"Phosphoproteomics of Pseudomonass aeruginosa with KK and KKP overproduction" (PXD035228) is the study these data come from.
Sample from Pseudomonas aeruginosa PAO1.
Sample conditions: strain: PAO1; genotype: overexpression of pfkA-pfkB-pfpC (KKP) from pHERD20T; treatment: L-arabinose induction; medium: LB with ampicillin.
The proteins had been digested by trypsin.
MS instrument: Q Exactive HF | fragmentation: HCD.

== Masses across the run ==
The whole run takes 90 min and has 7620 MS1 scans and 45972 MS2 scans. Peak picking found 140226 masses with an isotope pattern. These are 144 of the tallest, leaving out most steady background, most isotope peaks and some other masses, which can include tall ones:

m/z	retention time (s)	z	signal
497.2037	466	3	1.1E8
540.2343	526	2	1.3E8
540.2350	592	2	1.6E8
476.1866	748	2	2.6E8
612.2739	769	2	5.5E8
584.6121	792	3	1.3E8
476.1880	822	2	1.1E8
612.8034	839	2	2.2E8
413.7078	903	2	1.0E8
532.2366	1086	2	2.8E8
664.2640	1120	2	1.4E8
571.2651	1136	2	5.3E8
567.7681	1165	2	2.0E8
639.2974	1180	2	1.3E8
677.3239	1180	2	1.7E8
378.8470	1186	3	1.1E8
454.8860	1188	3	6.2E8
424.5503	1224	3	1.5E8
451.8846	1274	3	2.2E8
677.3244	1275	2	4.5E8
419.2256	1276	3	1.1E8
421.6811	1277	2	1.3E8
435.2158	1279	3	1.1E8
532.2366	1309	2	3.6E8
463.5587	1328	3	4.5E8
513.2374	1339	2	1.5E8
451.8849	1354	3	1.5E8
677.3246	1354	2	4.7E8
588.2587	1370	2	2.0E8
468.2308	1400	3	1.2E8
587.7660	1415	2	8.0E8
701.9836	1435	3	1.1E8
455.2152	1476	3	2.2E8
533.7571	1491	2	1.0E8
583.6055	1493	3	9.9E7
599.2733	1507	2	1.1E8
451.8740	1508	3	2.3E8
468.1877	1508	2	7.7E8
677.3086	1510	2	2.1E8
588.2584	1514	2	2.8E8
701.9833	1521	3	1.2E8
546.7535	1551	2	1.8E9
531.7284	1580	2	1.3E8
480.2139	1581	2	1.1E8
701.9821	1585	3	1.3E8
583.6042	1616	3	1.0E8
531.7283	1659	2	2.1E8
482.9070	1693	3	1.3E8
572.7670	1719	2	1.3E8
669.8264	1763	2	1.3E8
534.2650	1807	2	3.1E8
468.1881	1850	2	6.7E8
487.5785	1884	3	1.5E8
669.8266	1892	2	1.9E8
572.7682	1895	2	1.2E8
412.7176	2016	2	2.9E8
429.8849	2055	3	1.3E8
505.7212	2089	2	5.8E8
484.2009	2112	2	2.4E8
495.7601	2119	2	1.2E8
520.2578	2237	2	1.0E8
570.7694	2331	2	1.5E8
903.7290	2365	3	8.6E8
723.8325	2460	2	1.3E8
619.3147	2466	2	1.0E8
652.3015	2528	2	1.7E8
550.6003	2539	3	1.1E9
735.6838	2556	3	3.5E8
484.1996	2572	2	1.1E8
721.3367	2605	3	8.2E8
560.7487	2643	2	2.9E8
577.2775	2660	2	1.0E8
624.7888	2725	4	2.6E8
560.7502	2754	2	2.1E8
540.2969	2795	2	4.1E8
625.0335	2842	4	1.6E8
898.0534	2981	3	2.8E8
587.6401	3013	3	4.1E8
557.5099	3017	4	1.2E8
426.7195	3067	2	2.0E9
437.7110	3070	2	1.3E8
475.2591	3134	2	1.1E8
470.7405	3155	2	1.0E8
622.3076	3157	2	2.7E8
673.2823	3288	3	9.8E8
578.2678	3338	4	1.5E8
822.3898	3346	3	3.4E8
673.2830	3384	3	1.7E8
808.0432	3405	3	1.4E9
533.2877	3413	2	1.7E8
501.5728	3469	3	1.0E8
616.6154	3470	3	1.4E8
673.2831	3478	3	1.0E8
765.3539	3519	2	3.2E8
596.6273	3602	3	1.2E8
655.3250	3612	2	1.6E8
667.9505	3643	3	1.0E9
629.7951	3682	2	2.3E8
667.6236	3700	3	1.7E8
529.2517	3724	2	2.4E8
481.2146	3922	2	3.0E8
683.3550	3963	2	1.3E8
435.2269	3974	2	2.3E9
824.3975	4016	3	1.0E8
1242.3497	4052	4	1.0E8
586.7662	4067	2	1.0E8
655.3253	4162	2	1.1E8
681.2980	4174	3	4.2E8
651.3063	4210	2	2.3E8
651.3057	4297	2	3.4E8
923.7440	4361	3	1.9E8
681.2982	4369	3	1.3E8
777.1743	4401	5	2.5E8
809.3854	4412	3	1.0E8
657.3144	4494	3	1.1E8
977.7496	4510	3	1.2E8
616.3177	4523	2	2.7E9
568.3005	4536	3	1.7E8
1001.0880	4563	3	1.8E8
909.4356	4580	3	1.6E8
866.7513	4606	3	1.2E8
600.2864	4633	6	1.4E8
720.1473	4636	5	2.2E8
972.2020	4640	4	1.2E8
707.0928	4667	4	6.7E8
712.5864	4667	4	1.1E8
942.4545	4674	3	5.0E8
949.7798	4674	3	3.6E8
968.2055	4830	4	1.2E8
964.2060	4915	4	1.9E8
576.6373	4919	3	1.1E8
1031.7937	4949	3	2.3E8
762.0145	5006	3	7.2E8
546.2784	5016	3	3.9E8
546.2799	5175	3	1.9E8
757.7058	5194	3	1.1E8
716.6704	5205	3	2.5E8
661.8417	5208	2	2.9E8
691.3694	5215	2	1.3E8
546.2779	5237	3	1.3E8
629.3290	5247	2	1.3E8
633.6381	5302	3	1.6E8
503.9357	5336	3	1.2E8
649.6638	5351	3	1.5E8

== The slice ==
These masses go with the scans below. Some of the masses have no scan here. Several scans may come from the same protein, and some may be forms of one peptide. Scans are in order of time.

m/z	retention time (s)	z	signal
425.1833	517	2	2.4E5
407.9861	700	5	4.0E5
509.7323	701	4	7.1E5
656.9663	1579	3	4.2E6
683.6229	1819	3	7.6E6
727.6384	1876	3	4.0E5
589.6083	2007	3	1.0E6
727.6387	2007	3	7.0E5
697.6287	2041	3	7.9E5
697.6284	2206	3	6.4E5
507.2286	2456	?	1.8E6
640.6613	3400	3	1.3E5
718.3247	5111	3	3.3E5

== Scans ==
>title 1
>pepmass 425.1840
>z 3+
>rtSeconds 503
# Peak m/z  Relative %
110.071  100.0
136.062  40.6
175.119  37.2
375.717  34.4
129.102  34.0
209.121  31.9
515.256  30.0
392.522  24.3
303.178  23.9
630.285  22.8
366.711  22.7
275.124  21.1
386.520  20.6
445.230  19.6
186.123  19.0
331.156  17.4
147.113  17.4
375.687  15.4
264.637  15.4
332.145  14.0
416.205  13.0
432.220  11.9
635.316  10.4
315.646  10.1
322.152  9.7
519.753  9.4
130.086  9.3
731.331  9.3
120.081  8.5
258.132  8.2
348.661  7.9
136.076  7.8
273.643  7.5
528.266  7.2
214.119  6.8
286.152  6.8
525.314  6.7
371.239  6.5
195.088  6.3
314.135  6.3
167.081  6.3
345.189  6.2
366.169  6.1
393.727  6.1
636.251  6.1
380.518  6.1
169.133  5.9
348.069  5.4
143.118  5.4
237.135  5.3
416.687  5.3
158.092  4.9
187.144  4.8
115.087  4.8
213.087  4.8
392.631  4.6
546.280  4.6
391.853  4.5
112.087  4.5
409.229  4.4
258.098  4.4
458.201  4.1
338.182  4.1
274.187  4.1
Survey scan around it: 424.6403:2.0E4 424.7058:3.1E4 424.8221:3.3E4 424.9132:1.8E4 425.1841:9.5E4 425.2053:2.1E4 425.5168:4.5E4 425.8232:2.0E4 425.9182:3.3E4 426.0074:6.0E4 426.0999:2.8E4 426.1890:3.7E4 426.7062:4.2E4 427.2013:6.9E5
Putative peptide: HHGLTDT[Phospho]EQR, confident, 99%
Assignments:
* 110.071 = Imm-H
* 112.087 = Imm-R-NH3
* 158.092 = y1-NH3+
* 175.119 = y1+
* 195.088 = internal-HG
* 258.132 = y4-H3PO4++
* 264.637 = b5-H2O++
* 273.643 = b5++
* 275.124 = b2+
* 286.152 = y2-NH3+
* 303.178 = y2+
* 314.135 = b3-H2O+
* 315.646 = y5-H3PO4++
* 322.152 = b6-H2O++
* 331.156 = b6++
* 332.145 = b3+
* 366.169 = y6-H3PO4++
* 392.522 = prec-H3PO4+++
* 432.220 = y3+
* 445.230 = b4+
* 515.256 = y4-H3PO4+
* 519.753 = y9-H3PO4++
* 528.266 = b5-H2O+
* 546.280 = b5+
* 630.285 = y5-H3PO4+
* 731.331 = y6-H3PO4+

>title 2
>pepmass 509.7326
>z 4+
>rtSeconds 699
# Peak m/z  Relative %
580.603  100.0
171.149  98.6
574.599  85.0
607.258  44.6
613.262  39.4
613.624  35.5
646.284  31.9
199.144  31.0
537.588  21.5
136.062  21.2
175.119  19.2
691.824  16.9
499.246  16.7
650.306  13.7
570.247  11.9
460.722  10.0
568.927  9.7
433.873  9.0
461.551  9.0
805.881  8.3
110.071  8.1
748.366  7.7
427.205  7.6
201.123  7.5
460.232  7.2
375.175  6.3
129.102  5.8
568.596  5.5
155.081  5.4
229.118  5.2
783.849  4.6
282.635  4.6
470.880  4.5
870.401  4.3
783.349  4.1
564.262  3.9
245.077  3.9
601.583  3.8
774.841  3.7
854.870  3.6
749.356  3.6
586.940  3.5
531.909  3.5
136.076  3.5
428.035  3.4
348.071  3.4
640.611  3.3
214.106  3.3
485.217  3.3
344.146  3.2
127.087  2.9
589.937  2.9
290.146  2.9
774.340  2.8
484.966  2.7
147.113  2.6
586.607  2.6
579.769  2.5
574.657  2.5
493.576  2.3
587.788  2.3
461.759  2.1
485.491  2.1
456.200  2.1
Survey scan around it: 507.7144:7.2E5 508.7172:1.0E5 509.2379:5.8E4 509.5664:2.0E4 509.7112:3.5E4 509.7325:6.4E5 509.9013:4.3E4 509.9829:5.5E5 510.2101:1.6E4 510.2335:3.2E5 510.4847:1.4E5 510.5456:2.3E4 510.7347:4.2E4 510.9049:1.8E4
Putative peptide: VVEDLT[Phospho]HRQEGQHHDR, confident, 99%
Assignments:
* 110.071 = Imm-H
* 171.149 = a2+
* 175.119 = y1+
* 199.144 = b2+
* 201.123 = internal-VE-CO
* 214.106 = y3++
* 229.118 = internal-VE
* 245.077 = internal-ED
* 282.635 = y4++
* 290.146 = y2+
* 344.146 = internal-VED
* 375.175 = y6++
* 427.205 = y3+
* 433.873 = y10+++
* 484.966 = y15++++
* 485.217 = y15++++ iso1
* 531.909 = y12+++
* 564.262 = y4+
* 570.247 = y13+++
* 579.769 = b9++
* 613.262 = y14+++
* 646.284 = y15+++
* 650.306 = y10++
* 691.824 = y11-H3PO4++
* 748.366 = y12-H3PO4++
* 805.881 = y13-H3PO4++
* 854.870 = y13++
* 870.401 = y14-H3PO4++

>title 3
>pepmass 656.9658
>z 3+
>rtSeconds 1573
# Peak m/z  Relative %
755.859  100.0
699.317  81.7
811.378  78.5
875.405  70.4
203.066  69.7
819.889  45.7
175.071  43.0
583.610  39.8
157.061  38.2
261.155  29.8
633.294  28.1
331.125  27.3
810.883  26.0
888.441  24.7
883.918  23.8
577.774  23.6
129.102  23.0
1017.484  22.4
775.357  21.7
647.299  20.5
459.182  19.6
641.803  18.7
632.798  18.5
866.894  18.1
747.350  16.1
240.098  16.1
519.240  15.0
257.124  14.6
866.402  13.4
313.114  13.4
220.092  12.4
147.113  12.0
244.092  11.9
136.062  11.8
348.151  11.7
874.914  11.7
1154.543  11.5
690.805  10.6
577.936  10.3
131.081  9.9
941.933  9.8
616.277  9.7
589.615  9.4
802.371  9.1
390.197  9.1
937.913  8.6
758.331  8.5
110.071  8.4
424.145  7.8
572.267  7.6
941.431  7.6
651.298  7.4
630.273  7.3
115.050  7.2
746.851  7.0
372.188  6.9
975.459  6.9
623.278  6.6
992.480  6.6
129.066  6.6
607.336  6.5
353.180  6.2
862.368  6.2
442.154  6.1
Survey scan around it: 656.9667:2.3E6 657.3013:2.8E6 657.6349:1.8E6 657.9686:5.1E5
Putative peptide: SDQQLDQHELQQEENK, confident, 99%
Assignments:
* 110.071 = Imm-H
* 129.102 = y1-H2O+
* 131.081 = y2++
* 147.113 = y1+
* 175.071 = a2+
* 203.066 = b2+
* 244.092 = internal-DQ
* 257.124 = internal-QQ
* 261.155 = y2+
* 313.114 = b3-H2O+
* 331.125 = b3+
* 372.188 = y3-H2O+
* 390.197 = y3+
* 442.154 = b4-NH3+
* 459.182 = b4+
* 519.240 = y4+
* 572.267 = b5+
* 577.774 = y9++
* 589.615 = y14+++
* 630.273 = y5-NH3+
* 632.798 = y10-H2O++
* 633.294 = y10-NH3++
* 641.803 = y10++
* 647.299 = y5+
* 651.298 = prec-NH3+++
* 690.805 = y11-NH3++
* 699.317 = y11++
* 746.851 = y12-H2O++
* 747.350 = y12-NH3++
* 755.859 = y12++
* 758.331 = y6-NH3+
* 775.357 = y6+
* 810.883 = y13-H2O++
* 811.378 = y13-NH3++
* 819.889 = y13++
* 874.914 = y14-H2O++
* 875.405 = y14-NH3++
* 883.918 = y14++
* 888.441 = y7+
* 941.431 = y15++
* 941.933 = y15++ iso1
* 1017.484 = y8+
* 1154.543 = y9+

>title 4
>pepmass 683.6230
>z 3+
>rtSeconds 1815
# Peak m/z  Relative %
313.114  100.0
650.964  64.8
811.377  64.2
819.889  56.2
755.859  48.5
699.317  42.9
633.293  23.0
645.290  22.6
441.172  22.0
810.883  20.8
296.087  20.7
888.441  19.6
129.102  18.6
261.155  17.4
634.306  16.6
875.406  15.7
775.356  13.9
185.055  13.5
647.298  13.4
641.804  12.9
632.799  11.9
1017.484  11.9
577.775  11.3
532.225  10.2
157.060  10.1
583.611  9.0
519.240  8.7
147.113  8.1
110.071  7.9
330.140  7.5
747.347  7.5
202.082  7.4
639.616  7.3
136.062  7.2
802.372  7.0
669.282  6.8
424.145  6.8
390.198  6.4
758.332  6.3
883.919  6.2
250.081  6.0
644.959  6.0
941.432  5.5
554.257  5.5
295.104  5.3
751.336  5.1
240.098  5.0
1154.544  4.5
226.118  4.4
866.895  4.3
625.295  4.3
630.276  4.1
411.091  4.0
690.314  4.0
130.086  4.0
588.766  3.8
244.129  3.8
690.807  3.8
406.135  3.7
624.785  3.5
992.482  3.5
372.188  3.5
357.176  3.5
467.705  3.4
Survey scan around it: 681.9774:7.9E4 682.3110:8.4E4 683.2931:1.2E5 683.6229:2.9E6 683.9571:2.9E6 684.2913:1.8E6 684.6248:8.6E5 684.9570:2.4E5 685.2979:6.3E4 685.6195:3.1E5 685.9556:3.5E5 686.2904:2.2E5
Compared with scan 3, this peptide measures about 79.97 Da heavier. The peaks in common include that scan's y9+, y9++, y10++, y11++, y12++, y13++, y14++ and y15++. Moved by the same mass: scan 3's b3+ to 411.091.
Putative peptide: S[Phospho]DQQLDQHELQQEENK, confident, 99%
Assignments:
* 110.071 = Imm-H
* 129.102 = y1-H2O+
* 130.086 = y1-NH3+
* 147.113 = y1+
* 185.055 = b2-H3PO4+
* 244.129 = y2-NH3+
* 261.155 = y2+
* 313.114 = b3-H3PO4+
* 357.176 = internal-QLD
* 372.188 = y3-H2O+
* 390.198 = y3+
* 411.091 = b3+
* 441.172 = b4-H3PO4+
* 467.705 = b8-H3PO4++
* 519.240 = y4+
* 532.225 = b9-H3PO4++
* 554.257 = b5-H3PO4+
* 577.775 = y9++
* 588.766 = b10-H3PO4++
* 630.276 = y5-NH3+
* 632.799 = y10-H2O++
* 633.293 = y10-NH3++
* 641.804 = y10++
* 647.298 = y5+
* 650.964 = prec-H3PO4+++
* 669.282 = b6-H3PO4+
* 690.314 = y11-H2O++
* 690.807 = y11-NH3++
* 699.317 = y11++
* 747.347 = y12-NH3++
* 755.859 = y12++
* 758.332 = y6-NH3+
* 775.356 = y6+
* 810.883 = y13-H2O++
* 811.377 = y13-NH3++
* 819.889 = y13++
* 875.406 = y14-NH3++
* 883.919 = y14++
* 888.441 = y7+
* 941.432 = y15++
* 1017.484 = y8+
* 1154.544 = y9+

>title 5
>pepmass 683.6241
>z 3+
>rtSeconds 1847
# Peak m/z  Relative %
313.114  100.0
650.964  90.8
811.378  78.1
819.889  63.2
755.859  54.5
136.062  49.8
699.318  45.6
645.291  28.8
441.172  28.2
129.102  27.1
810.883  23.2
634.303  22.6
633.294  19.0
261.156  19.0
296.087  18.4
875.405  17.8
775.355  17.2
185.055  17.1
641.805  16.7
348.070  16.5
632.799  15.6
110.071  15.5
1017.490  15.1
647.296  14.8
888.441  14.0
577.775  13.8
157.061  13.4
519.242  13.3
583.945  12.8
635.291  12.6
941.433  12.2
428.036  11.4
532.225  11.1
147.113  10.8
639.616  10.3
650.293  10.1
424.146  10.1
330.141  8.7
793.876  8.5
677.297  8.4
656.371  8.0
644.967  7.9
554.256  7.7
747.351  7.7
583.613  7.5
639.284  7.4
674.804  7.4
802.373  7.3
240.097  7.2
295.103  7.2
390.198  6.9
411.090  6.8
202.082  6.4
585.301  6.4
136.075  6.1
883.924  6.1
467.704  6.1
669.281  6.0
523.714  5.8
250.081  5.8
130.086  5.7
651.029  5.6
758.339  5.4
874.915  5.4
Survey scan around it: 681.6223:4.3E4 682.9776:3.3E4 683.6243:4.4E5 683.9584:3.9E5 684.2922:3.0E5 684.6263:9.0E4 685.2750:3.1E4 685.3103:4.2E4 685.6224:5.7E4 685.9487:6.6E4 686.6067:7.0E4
Same precursor as scan 4. The peaks in common include scan 4's y8+, y9++, y10++, y11++, y12++, y13++, y14++ and y15++.
Putative peptide: S[Phospho]DQQLDQHELQQEENK, confident, 99%
Assignments:
* 110.071 = Imm-H
* 129.102 = y1-H2O+
* 130.086 = y1-NH3+
* 147.113 = y1+
* 185.055 = b2-H3PO4+
* 261.156 = y2+
* 313.114 = b3-H3PO4+
* 390.198 = y3+
* 411.090 = b3+
* 441.172 = b4-H3PO4+
* 467.704 = b8-H3PO4++
* 519.242 = y4+
* 532.225 = b9-H3PO4++
* 554.256 = b5-H3PO4+
* 577.775 = y9++
* 632.799 = y10-H2O++
* 633.294 = y10-NH3++
* 641.805 = y10++
* 647.296 = y5+
* 650.964 = prec-H3PO4+++
* 669.281 = b6-H3PO4+
* 699.318 = y11++
* 747.351 = y12-NH3++
* 755.859 = y12++
* 775.355 = y6+
* 810.883 = y13-H2O++
* 811.378 = y13-NH3++
* 819.889 = y13++
* 874.915 = y14-H2O++
* 875.405 = y14-NH3++
* 883.924 = y14++
* 888.441 = y7+
* 941.433 = y15++
* 1017.490 = y8+

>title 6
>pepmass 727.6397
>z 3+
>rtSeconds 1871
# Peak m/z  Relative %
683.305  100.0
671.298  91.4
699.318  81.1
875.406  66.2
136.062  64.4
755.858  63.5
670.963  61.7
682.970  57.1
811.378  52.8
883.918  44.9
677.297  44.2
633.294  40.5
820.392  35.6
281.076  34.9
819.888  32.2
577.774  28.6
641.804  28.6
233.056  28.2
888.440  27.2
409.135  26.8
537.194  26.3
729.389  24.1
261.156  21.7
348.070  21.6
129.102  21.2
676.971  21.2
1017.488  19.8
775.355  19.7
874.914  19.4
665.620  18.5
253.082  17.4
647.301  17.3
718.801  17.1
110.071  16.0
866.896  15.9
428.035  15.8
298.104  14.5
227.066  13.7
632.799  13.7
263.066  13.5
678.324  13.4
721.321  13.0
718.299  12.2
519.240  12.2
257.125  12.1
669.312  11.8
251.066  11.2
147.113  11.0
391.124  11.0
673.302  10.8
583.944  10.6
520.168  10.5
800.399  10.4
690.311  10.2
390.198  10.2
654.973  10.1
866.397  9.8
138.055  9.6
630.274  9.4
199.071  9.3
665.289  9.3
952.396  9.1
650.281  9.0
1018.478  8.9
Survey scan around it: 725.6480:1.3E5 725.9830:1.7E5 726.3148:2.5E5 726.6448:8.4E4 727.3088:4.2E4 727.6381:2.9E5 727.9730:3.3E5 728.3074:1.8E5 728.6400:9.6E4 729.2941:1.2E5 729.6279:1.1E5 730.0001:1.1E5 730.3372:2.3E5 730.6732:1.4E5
Putative peptide: MS[Phospho]DQQLDQHELQQEENK isolated at M+1, confident, 98%
Assignments:
* 110.071 = Imm-H
* 129.102 = y1-H2O+
* 147.113 = y1+
* 261.156 = y2+
* 390.198 = y3+
* 519.240 = y4+
* 577.774 = y9++
* 630.274 = y5-NH3+
* 632.799 = y10-H2O++
* 633.294 = y10-NH3++
* 641.804 = y10++
* 647.301 = y5+
* 690.311 = y11-H2O++
* 699.318 = y11++
* 755.858 = y12++
* 775.355 = y6+
* 811.378 = y13-NH3++
* 819.888 = y13++
* 820.392 = y13++ iso1
* 874.914 = y14-H2O++
* 875.406 = y14-NH3++
* 883.918 = y14++
* 888.440 = y7+
* 1017.488 = y8+

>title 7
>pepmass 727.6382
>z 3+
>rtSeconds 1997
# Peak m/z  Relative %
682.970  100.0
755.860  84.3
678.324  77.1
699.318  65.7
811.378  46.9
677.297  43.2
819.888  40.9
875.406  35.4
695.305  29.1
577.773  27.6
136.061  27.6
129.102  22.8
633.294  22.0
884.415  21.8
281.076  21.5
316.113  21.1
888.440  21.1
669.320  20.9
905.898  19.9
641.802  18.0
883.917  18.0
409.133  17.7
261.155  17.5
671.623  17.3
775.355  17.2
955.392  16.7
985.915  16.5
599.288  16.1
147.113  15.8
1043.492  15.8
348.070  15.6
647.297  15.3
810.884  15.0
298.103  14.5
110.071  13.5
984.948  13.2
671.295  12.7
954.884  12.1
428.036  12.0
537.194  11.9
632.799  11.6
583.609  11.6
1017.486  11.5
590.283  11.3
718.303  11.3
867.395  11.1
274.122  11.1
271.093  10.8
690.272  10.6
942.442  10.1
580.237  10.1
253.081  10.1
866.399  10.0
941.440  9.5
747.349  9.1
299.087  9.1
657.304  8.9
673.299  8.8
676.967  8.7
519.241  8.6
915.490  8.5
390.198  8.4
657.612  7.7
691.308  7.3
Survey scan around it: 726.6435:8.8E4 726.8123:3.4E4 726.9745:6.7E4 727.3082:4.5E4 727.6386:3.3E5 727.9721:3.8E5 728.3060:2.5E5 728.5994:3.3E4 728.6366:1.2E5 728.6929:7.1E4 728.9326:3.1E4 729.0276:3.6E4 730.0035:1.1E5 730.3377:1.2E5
Putative peptide: MS[Phospho]DQQLDQHELQQEENK isolated at M+1, confident, 98%
Assignments:
* 110.071 = Imm-H
* 129.102 = y1-H2O+
* 147.113 = y1+
* 261.155 = y2+
* 390.198 = y3+
* 519.241 = y4+
* 577.773 = y9++
* 632.799 = y10-H2O++
* 633.294 = y10-NH3++
* 641.802 = y10++
* 647.297 = y5+
* 699.318 = y11++
* 747.349 = y12-NH3++
* 755.860 = y12++
* 775.355 = y6+
* 810.884 = y13-H2O++
* 811.378 = y13-NH3++
* 819.888 = y13++
* 875.406 = y14-NH3++
* 883.917 = y14++
* 884.415 = y14++ iso1
* 888.440 = y7+
* 1017.486 = y8+

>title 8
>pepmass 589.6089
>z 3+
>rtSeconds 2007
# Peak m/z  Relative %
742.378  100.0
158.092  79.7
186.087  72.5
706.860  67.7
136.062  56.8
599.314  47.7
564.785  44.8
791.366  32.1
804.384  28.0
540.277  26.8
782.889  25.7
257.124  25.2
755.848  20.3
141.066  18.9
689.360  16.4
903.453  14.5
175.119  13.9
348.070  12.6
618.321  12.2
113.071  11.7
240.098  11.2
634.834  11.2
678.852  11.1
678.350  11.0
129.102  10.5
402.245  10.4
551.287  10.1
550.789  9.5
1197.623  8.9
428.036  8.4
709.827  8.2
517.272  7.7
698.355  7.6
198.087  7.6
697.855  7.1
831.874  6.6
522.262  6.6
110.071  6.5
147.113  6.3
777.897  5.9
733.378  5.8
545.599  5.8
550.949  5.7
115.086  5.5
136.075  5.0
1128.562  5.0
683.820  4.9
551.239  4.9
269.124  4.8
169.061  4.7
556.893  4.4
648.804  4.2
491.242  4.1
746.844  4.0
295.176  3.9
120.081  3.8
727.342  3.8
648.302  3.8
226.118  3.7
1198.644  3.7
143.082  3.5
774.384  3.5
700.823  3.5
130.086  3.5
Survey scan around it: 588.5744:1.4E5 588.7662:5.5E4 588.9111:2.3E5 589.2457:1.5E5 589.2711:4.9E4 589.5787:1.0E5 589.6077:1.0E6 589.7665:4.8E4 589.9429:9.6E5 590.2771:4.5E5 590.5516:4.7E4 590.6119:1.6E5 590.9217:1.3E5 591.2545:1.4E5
Putative peptide: NAAGSAPS[Phospho]KVDATDNLR, confident, 99%
Assignments:
* 115.086 = internal-AA-CO
* 143.082 = internal-AA
* 158.092 = a2+
* 169.061 = b2-NH3+
* 175.119 = y1+
* 186.087 = b2+
* 240.098 = b3-NH3+
* 257.124 = b3+
* 402.245 = y3+
* 517.272 = y4+
* 550.789 = y10-H3PO4++
* 551.287 = y10-H3PO4++ iso1
* 599.314 = y11-H3PO4++
* 618.321 = y5+
* 634.834 = y12-H3PO4++
* 648.302 = y11++
* 648.804 = y11++ iso1
* 678.350 = y13-H3PO4++
* 678.852 = y13-H3PO4++ iso1
* 683.820 = y12++
* 689.360 = y6+
* 706.860 = y14-H3PO4++
* 727.342 = y13++
* 742.378 = y15-H3PO4++
* 746.844 = y14-H2O++
* 755.848 = y14++
* 777.897 = y16-H3PO4++
* 791.366 = y15++
* 804.384 = y7+
* 903.453 = y8+
* 1197.623 = y11-H3PO4+

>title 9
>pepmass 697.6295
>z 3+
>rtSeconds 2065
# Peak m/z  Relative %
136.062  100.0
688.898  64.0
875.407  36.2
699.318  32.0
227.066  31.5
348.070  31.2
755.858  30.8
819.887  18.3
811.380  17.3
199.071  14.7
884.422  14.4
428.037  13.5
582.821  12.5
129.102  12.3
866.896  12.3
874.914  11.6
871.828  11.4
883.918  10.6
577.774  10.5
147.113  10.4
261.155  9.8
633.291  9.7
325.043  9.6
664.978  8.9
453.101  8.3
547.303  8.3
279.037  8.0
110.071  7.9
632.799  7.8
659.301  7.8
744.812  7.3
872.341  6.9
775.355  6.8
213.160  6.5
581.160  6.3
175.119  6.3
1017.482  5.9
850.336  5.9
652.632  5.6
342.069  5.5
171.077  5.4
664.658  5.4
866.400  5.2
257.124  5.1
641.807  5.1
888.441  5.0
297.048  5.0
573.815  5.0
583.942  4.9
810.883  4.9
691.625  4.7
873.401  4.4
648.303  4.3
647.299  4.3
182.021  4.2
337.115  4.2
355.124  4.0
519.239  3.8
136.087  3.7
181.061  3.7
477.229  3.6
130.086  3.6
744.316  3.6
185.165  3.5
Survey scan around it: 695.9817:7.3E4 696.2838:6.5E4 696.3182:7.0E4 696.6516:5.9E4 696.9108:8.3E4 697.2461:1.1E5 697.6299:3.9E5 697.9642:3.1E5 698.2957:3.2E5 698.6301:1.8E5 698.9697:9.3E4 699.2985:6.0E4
Against scan 5, the neutral mass is about 42.02 Da heavier. The peaks in common include scan 5's y7+, y8+, y9++, y10++, y11++, y12++, y13++ and y14++. Shifted by that mass: that scan's b3+ to 453.101.
Putative peptide: [Acetyl]-S[Phospho]DQQLDQHELQQEENK, confident, 99%
Assignments:
* 110.071 = Imm-H
* 129.102 = y1-H2O+
* 130.086 = y1-NH3+
* 147.113 = y1+
* 182.021 = a1+
* 227.066 = b2-H3PO4+
* 257.124 = internal-QQ
* 261.155 = y2+
* 297.048 = a2+
* 325.043 = b2+
* 355.124 = b3-H3PO4+
* 453.101 = b3+
* 519.239 = y4+
* 577.774 = y9++
* 581.160 = b4+
* 632.799 = y10-H2O++
* 633.291 = y10-NH3++
* 641.807 = y10++
* 647.299 = y5+
* 691.625 = prec-H2O+++
* 699.318 = y11++
* 755.858 = y12++
* 775.355 = y6+
* 810.883 = y13-H2O++
* 811.380 = y13-NH3++
* 819.887 = y13++
* 874.914 = y14-H2O++
* 875.407 = y14-NH3++
* 883.918 = y14++
* 884.422 = y14++ iso1
* 888.441 = y7+
* 1017.482 = y8+

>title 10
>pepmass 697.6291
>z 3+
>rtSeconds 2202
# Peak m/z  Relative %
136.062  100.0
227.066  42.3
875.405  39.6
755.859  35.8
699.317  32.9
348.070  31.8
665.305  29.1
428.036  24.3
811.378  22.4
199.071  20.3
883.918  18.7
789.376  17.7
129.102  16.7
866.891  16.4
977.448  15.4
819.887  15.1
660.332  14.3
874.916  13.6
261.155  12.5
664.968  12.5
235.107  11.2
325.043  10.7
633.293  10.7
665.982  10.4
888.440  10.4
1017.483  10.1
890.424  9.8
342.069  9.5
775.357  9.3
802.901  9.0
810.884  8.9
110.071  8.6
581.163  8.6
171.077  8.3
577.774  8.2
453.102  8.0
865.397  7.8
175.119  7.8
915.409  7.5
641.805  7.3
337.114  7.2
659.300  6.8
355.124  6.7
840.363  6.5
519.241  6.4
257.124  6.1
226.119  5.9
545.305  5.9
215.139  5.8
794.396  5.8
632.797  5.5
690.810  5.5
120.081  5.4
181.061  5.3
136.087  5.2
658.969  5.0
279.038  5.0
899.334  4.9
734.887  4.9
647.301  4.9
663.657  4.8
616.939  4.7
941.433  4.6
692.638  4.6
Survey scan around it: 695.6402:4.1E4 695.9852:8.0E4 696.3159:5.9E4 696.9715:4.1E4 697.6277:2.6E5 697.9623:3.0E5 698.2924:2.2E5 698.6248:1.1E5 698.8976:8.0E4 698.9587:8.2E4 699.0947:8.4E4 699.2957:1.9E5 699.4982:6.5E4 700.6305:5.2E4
The same precursor as scan 9, but 2 min later. Recurring here: that scan's y7+, y8+, y9++, y10++, y11++, y12++, y13++ and y14++.
Putative peptide: [Acetyl]-S[Phospho]DQQLDQHELQQEENK, confident, 99%
Assignments:
* 110.071 = Imm-H
* 129.102 = y1-H2O+
* 227.066 = b2-H3PO4+
* 257.124 = internal-QQ
* 261.155 = y2+
* 325.043 = b2+
* 355.124 = b3-H3PO4+
* 453.102 = b3+
* 519.241 = y4+
* 577.774 = y9++
* 581.163 = b4+
* 632.797 = y10-H2O++
* 633.293 = y10-NH3++
* 641.805 = y10++
* 647.301 = y5+
* 664.968 = prec-H3PO4+++
* 665.305 = prec-H3PO4+++ iso1
* 690.810 = y11-NH3++
* 699.317 = y11++
* 755.859 = y12++
* 775.357 = y6+
* 810.884 = y13-H2O++
* 811.378 = y13-NH3++
* 819.887 = y13++
* 874.916 = y14-H2O++
* 875.405 = y14-NH3++
* 883.918 = y14++
* 888.440 = y7+
* 941.433 = y15++
* 1017.483 = y8+

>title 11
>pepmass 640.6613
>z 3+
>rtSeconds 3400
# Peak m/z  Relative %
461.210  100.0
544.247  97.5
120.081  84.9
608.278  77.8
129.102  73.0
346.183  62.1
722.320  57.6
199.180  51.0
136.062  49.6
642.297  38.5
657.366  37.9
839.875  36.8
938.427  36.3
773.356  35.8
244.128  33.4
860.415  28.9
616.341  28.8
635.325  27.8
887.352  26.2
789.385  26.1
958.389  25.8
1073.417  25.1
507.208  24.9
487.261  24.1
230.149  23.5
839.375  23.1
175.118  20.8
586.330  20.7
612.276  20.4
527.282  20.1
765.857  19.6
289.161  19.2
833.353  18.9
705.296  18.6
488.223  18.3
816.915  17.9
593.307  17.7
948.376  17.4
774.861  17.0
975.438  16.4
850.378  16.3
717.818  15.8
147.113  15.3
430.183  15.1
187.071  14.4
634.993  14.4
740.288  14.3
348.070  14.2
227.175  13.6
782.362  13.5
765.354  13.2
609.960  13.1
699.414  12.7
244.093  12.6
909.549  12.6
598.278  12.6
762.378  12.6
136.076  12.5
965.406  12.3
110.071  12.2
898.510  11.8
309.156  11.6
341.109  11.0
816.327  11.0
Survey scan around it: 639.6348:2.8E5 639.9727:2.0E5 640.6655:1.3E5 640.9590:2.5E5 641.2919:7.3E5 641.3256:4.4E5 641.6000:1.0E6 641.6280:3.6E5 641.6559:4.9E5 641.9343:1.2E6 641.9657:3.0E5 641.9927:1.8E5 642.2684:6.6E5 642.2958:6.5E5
Putative peptide: unknown

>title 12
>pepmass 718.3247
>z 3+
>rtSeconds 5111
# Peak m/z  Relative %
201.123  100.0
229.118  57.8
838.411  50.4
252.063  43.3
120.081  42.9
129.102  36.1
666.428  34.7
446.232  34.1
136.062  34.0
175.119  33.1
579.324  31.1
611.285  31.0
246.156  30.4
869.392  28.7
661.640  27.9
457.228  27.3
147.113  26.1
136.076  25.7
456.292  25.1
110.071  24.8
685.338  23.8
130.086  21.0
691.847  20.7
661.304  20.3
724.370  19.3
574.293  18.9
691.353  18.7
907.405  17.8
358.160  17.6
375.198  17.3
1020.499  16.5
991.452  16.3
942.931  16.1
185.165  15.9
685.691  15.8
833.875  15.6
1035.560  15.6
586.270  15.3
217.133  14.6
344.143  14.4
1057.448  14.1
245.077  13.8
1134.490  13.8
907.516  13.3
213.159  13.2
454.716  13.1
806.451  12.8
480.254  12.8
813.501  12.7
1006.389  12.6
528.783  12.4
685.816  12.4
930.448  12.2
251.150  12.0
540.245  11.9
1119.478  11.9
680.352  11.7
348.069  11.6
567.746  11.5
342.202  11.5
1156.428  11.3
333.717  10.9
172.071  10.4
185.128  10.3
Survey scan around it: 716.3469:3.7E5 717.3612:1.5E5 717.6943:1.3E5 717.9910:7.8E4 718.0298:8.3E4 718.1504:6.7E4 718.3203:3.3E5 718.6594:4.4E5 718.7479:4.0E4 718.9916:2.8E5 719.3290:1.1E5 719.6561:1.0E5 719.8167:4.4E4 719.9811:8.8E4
Putative peptide: DILDEVLAEGNDS[Phospho]QQAEAR, confident, 99%
Assignments:
* 175.119 = y1+
* 201.123 = a2+
* 229.118 = b2+
* 246.156 = y2+
* 342.202 = b3+
* 344.143 = internal-DEV
* 358.160 = internal-LDE
* 375.198 = y3+
* 446.232 = y4+
* 457.228 = b4+
* 574.293 = y5+
* 586.270 = b5+
* 685.338 = b6+
* 685.816 = y13-H3PO4++

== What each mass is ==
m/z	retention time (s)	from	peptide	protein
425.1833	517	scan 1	HHGLTDT[Phospho]EQR	lysS
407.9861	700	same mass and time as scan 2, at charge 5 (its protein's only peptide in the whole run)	VVEDLT[Phospho]HRQEGQHHDR	mgtE (rests on one peptide)
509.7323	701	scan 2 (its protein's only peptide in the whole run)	VVEDLT[Phospho]HRQEGQHHDR	mgtE (rests on one peptide)
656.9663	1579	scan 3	SDQQLDQHELQQEENK	lysS
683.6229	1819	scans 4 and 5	S[Phospho]DQQLDQHELQQEENK	lysS
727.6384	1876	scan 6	MS[Phospho]DQQLDQHELQQEENK isolated at M+1	lysS
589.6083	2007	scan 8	NAAGSAPS[Phospho]KVDATDNLR	fimV
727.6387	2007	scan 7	MS[Phospho]DQQLDQHELQQEENK isolated at M+1	lysS
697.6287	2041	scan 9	[Acetyl]-S[Phospho]DQQLDQHELQQEENK	lysS
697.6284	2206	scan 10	[Acetyl]-S[Phospho]DQQLDQHELQQEENK	lysS
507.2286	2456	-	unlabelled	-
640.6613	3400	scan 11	unlabelled	-
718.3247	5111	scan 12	DILDEVLAEGNDS[Phospho]QQAEAR	fimV

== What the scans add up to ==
- Scans 1, 3, 4, 5, 6, 7, 9 and 10: 3 peptides of Lysine--tRNA ligase (lysS, Q9HXU0). These scans cover residues 1-17 and 153-162 of its 501 residues.
- Scans 8 and 12: 2 peptides of Motility hub protein FimV (fimV, Q9HZA6). These scans cover residues 276-292 and 894-912 of its 919 residues.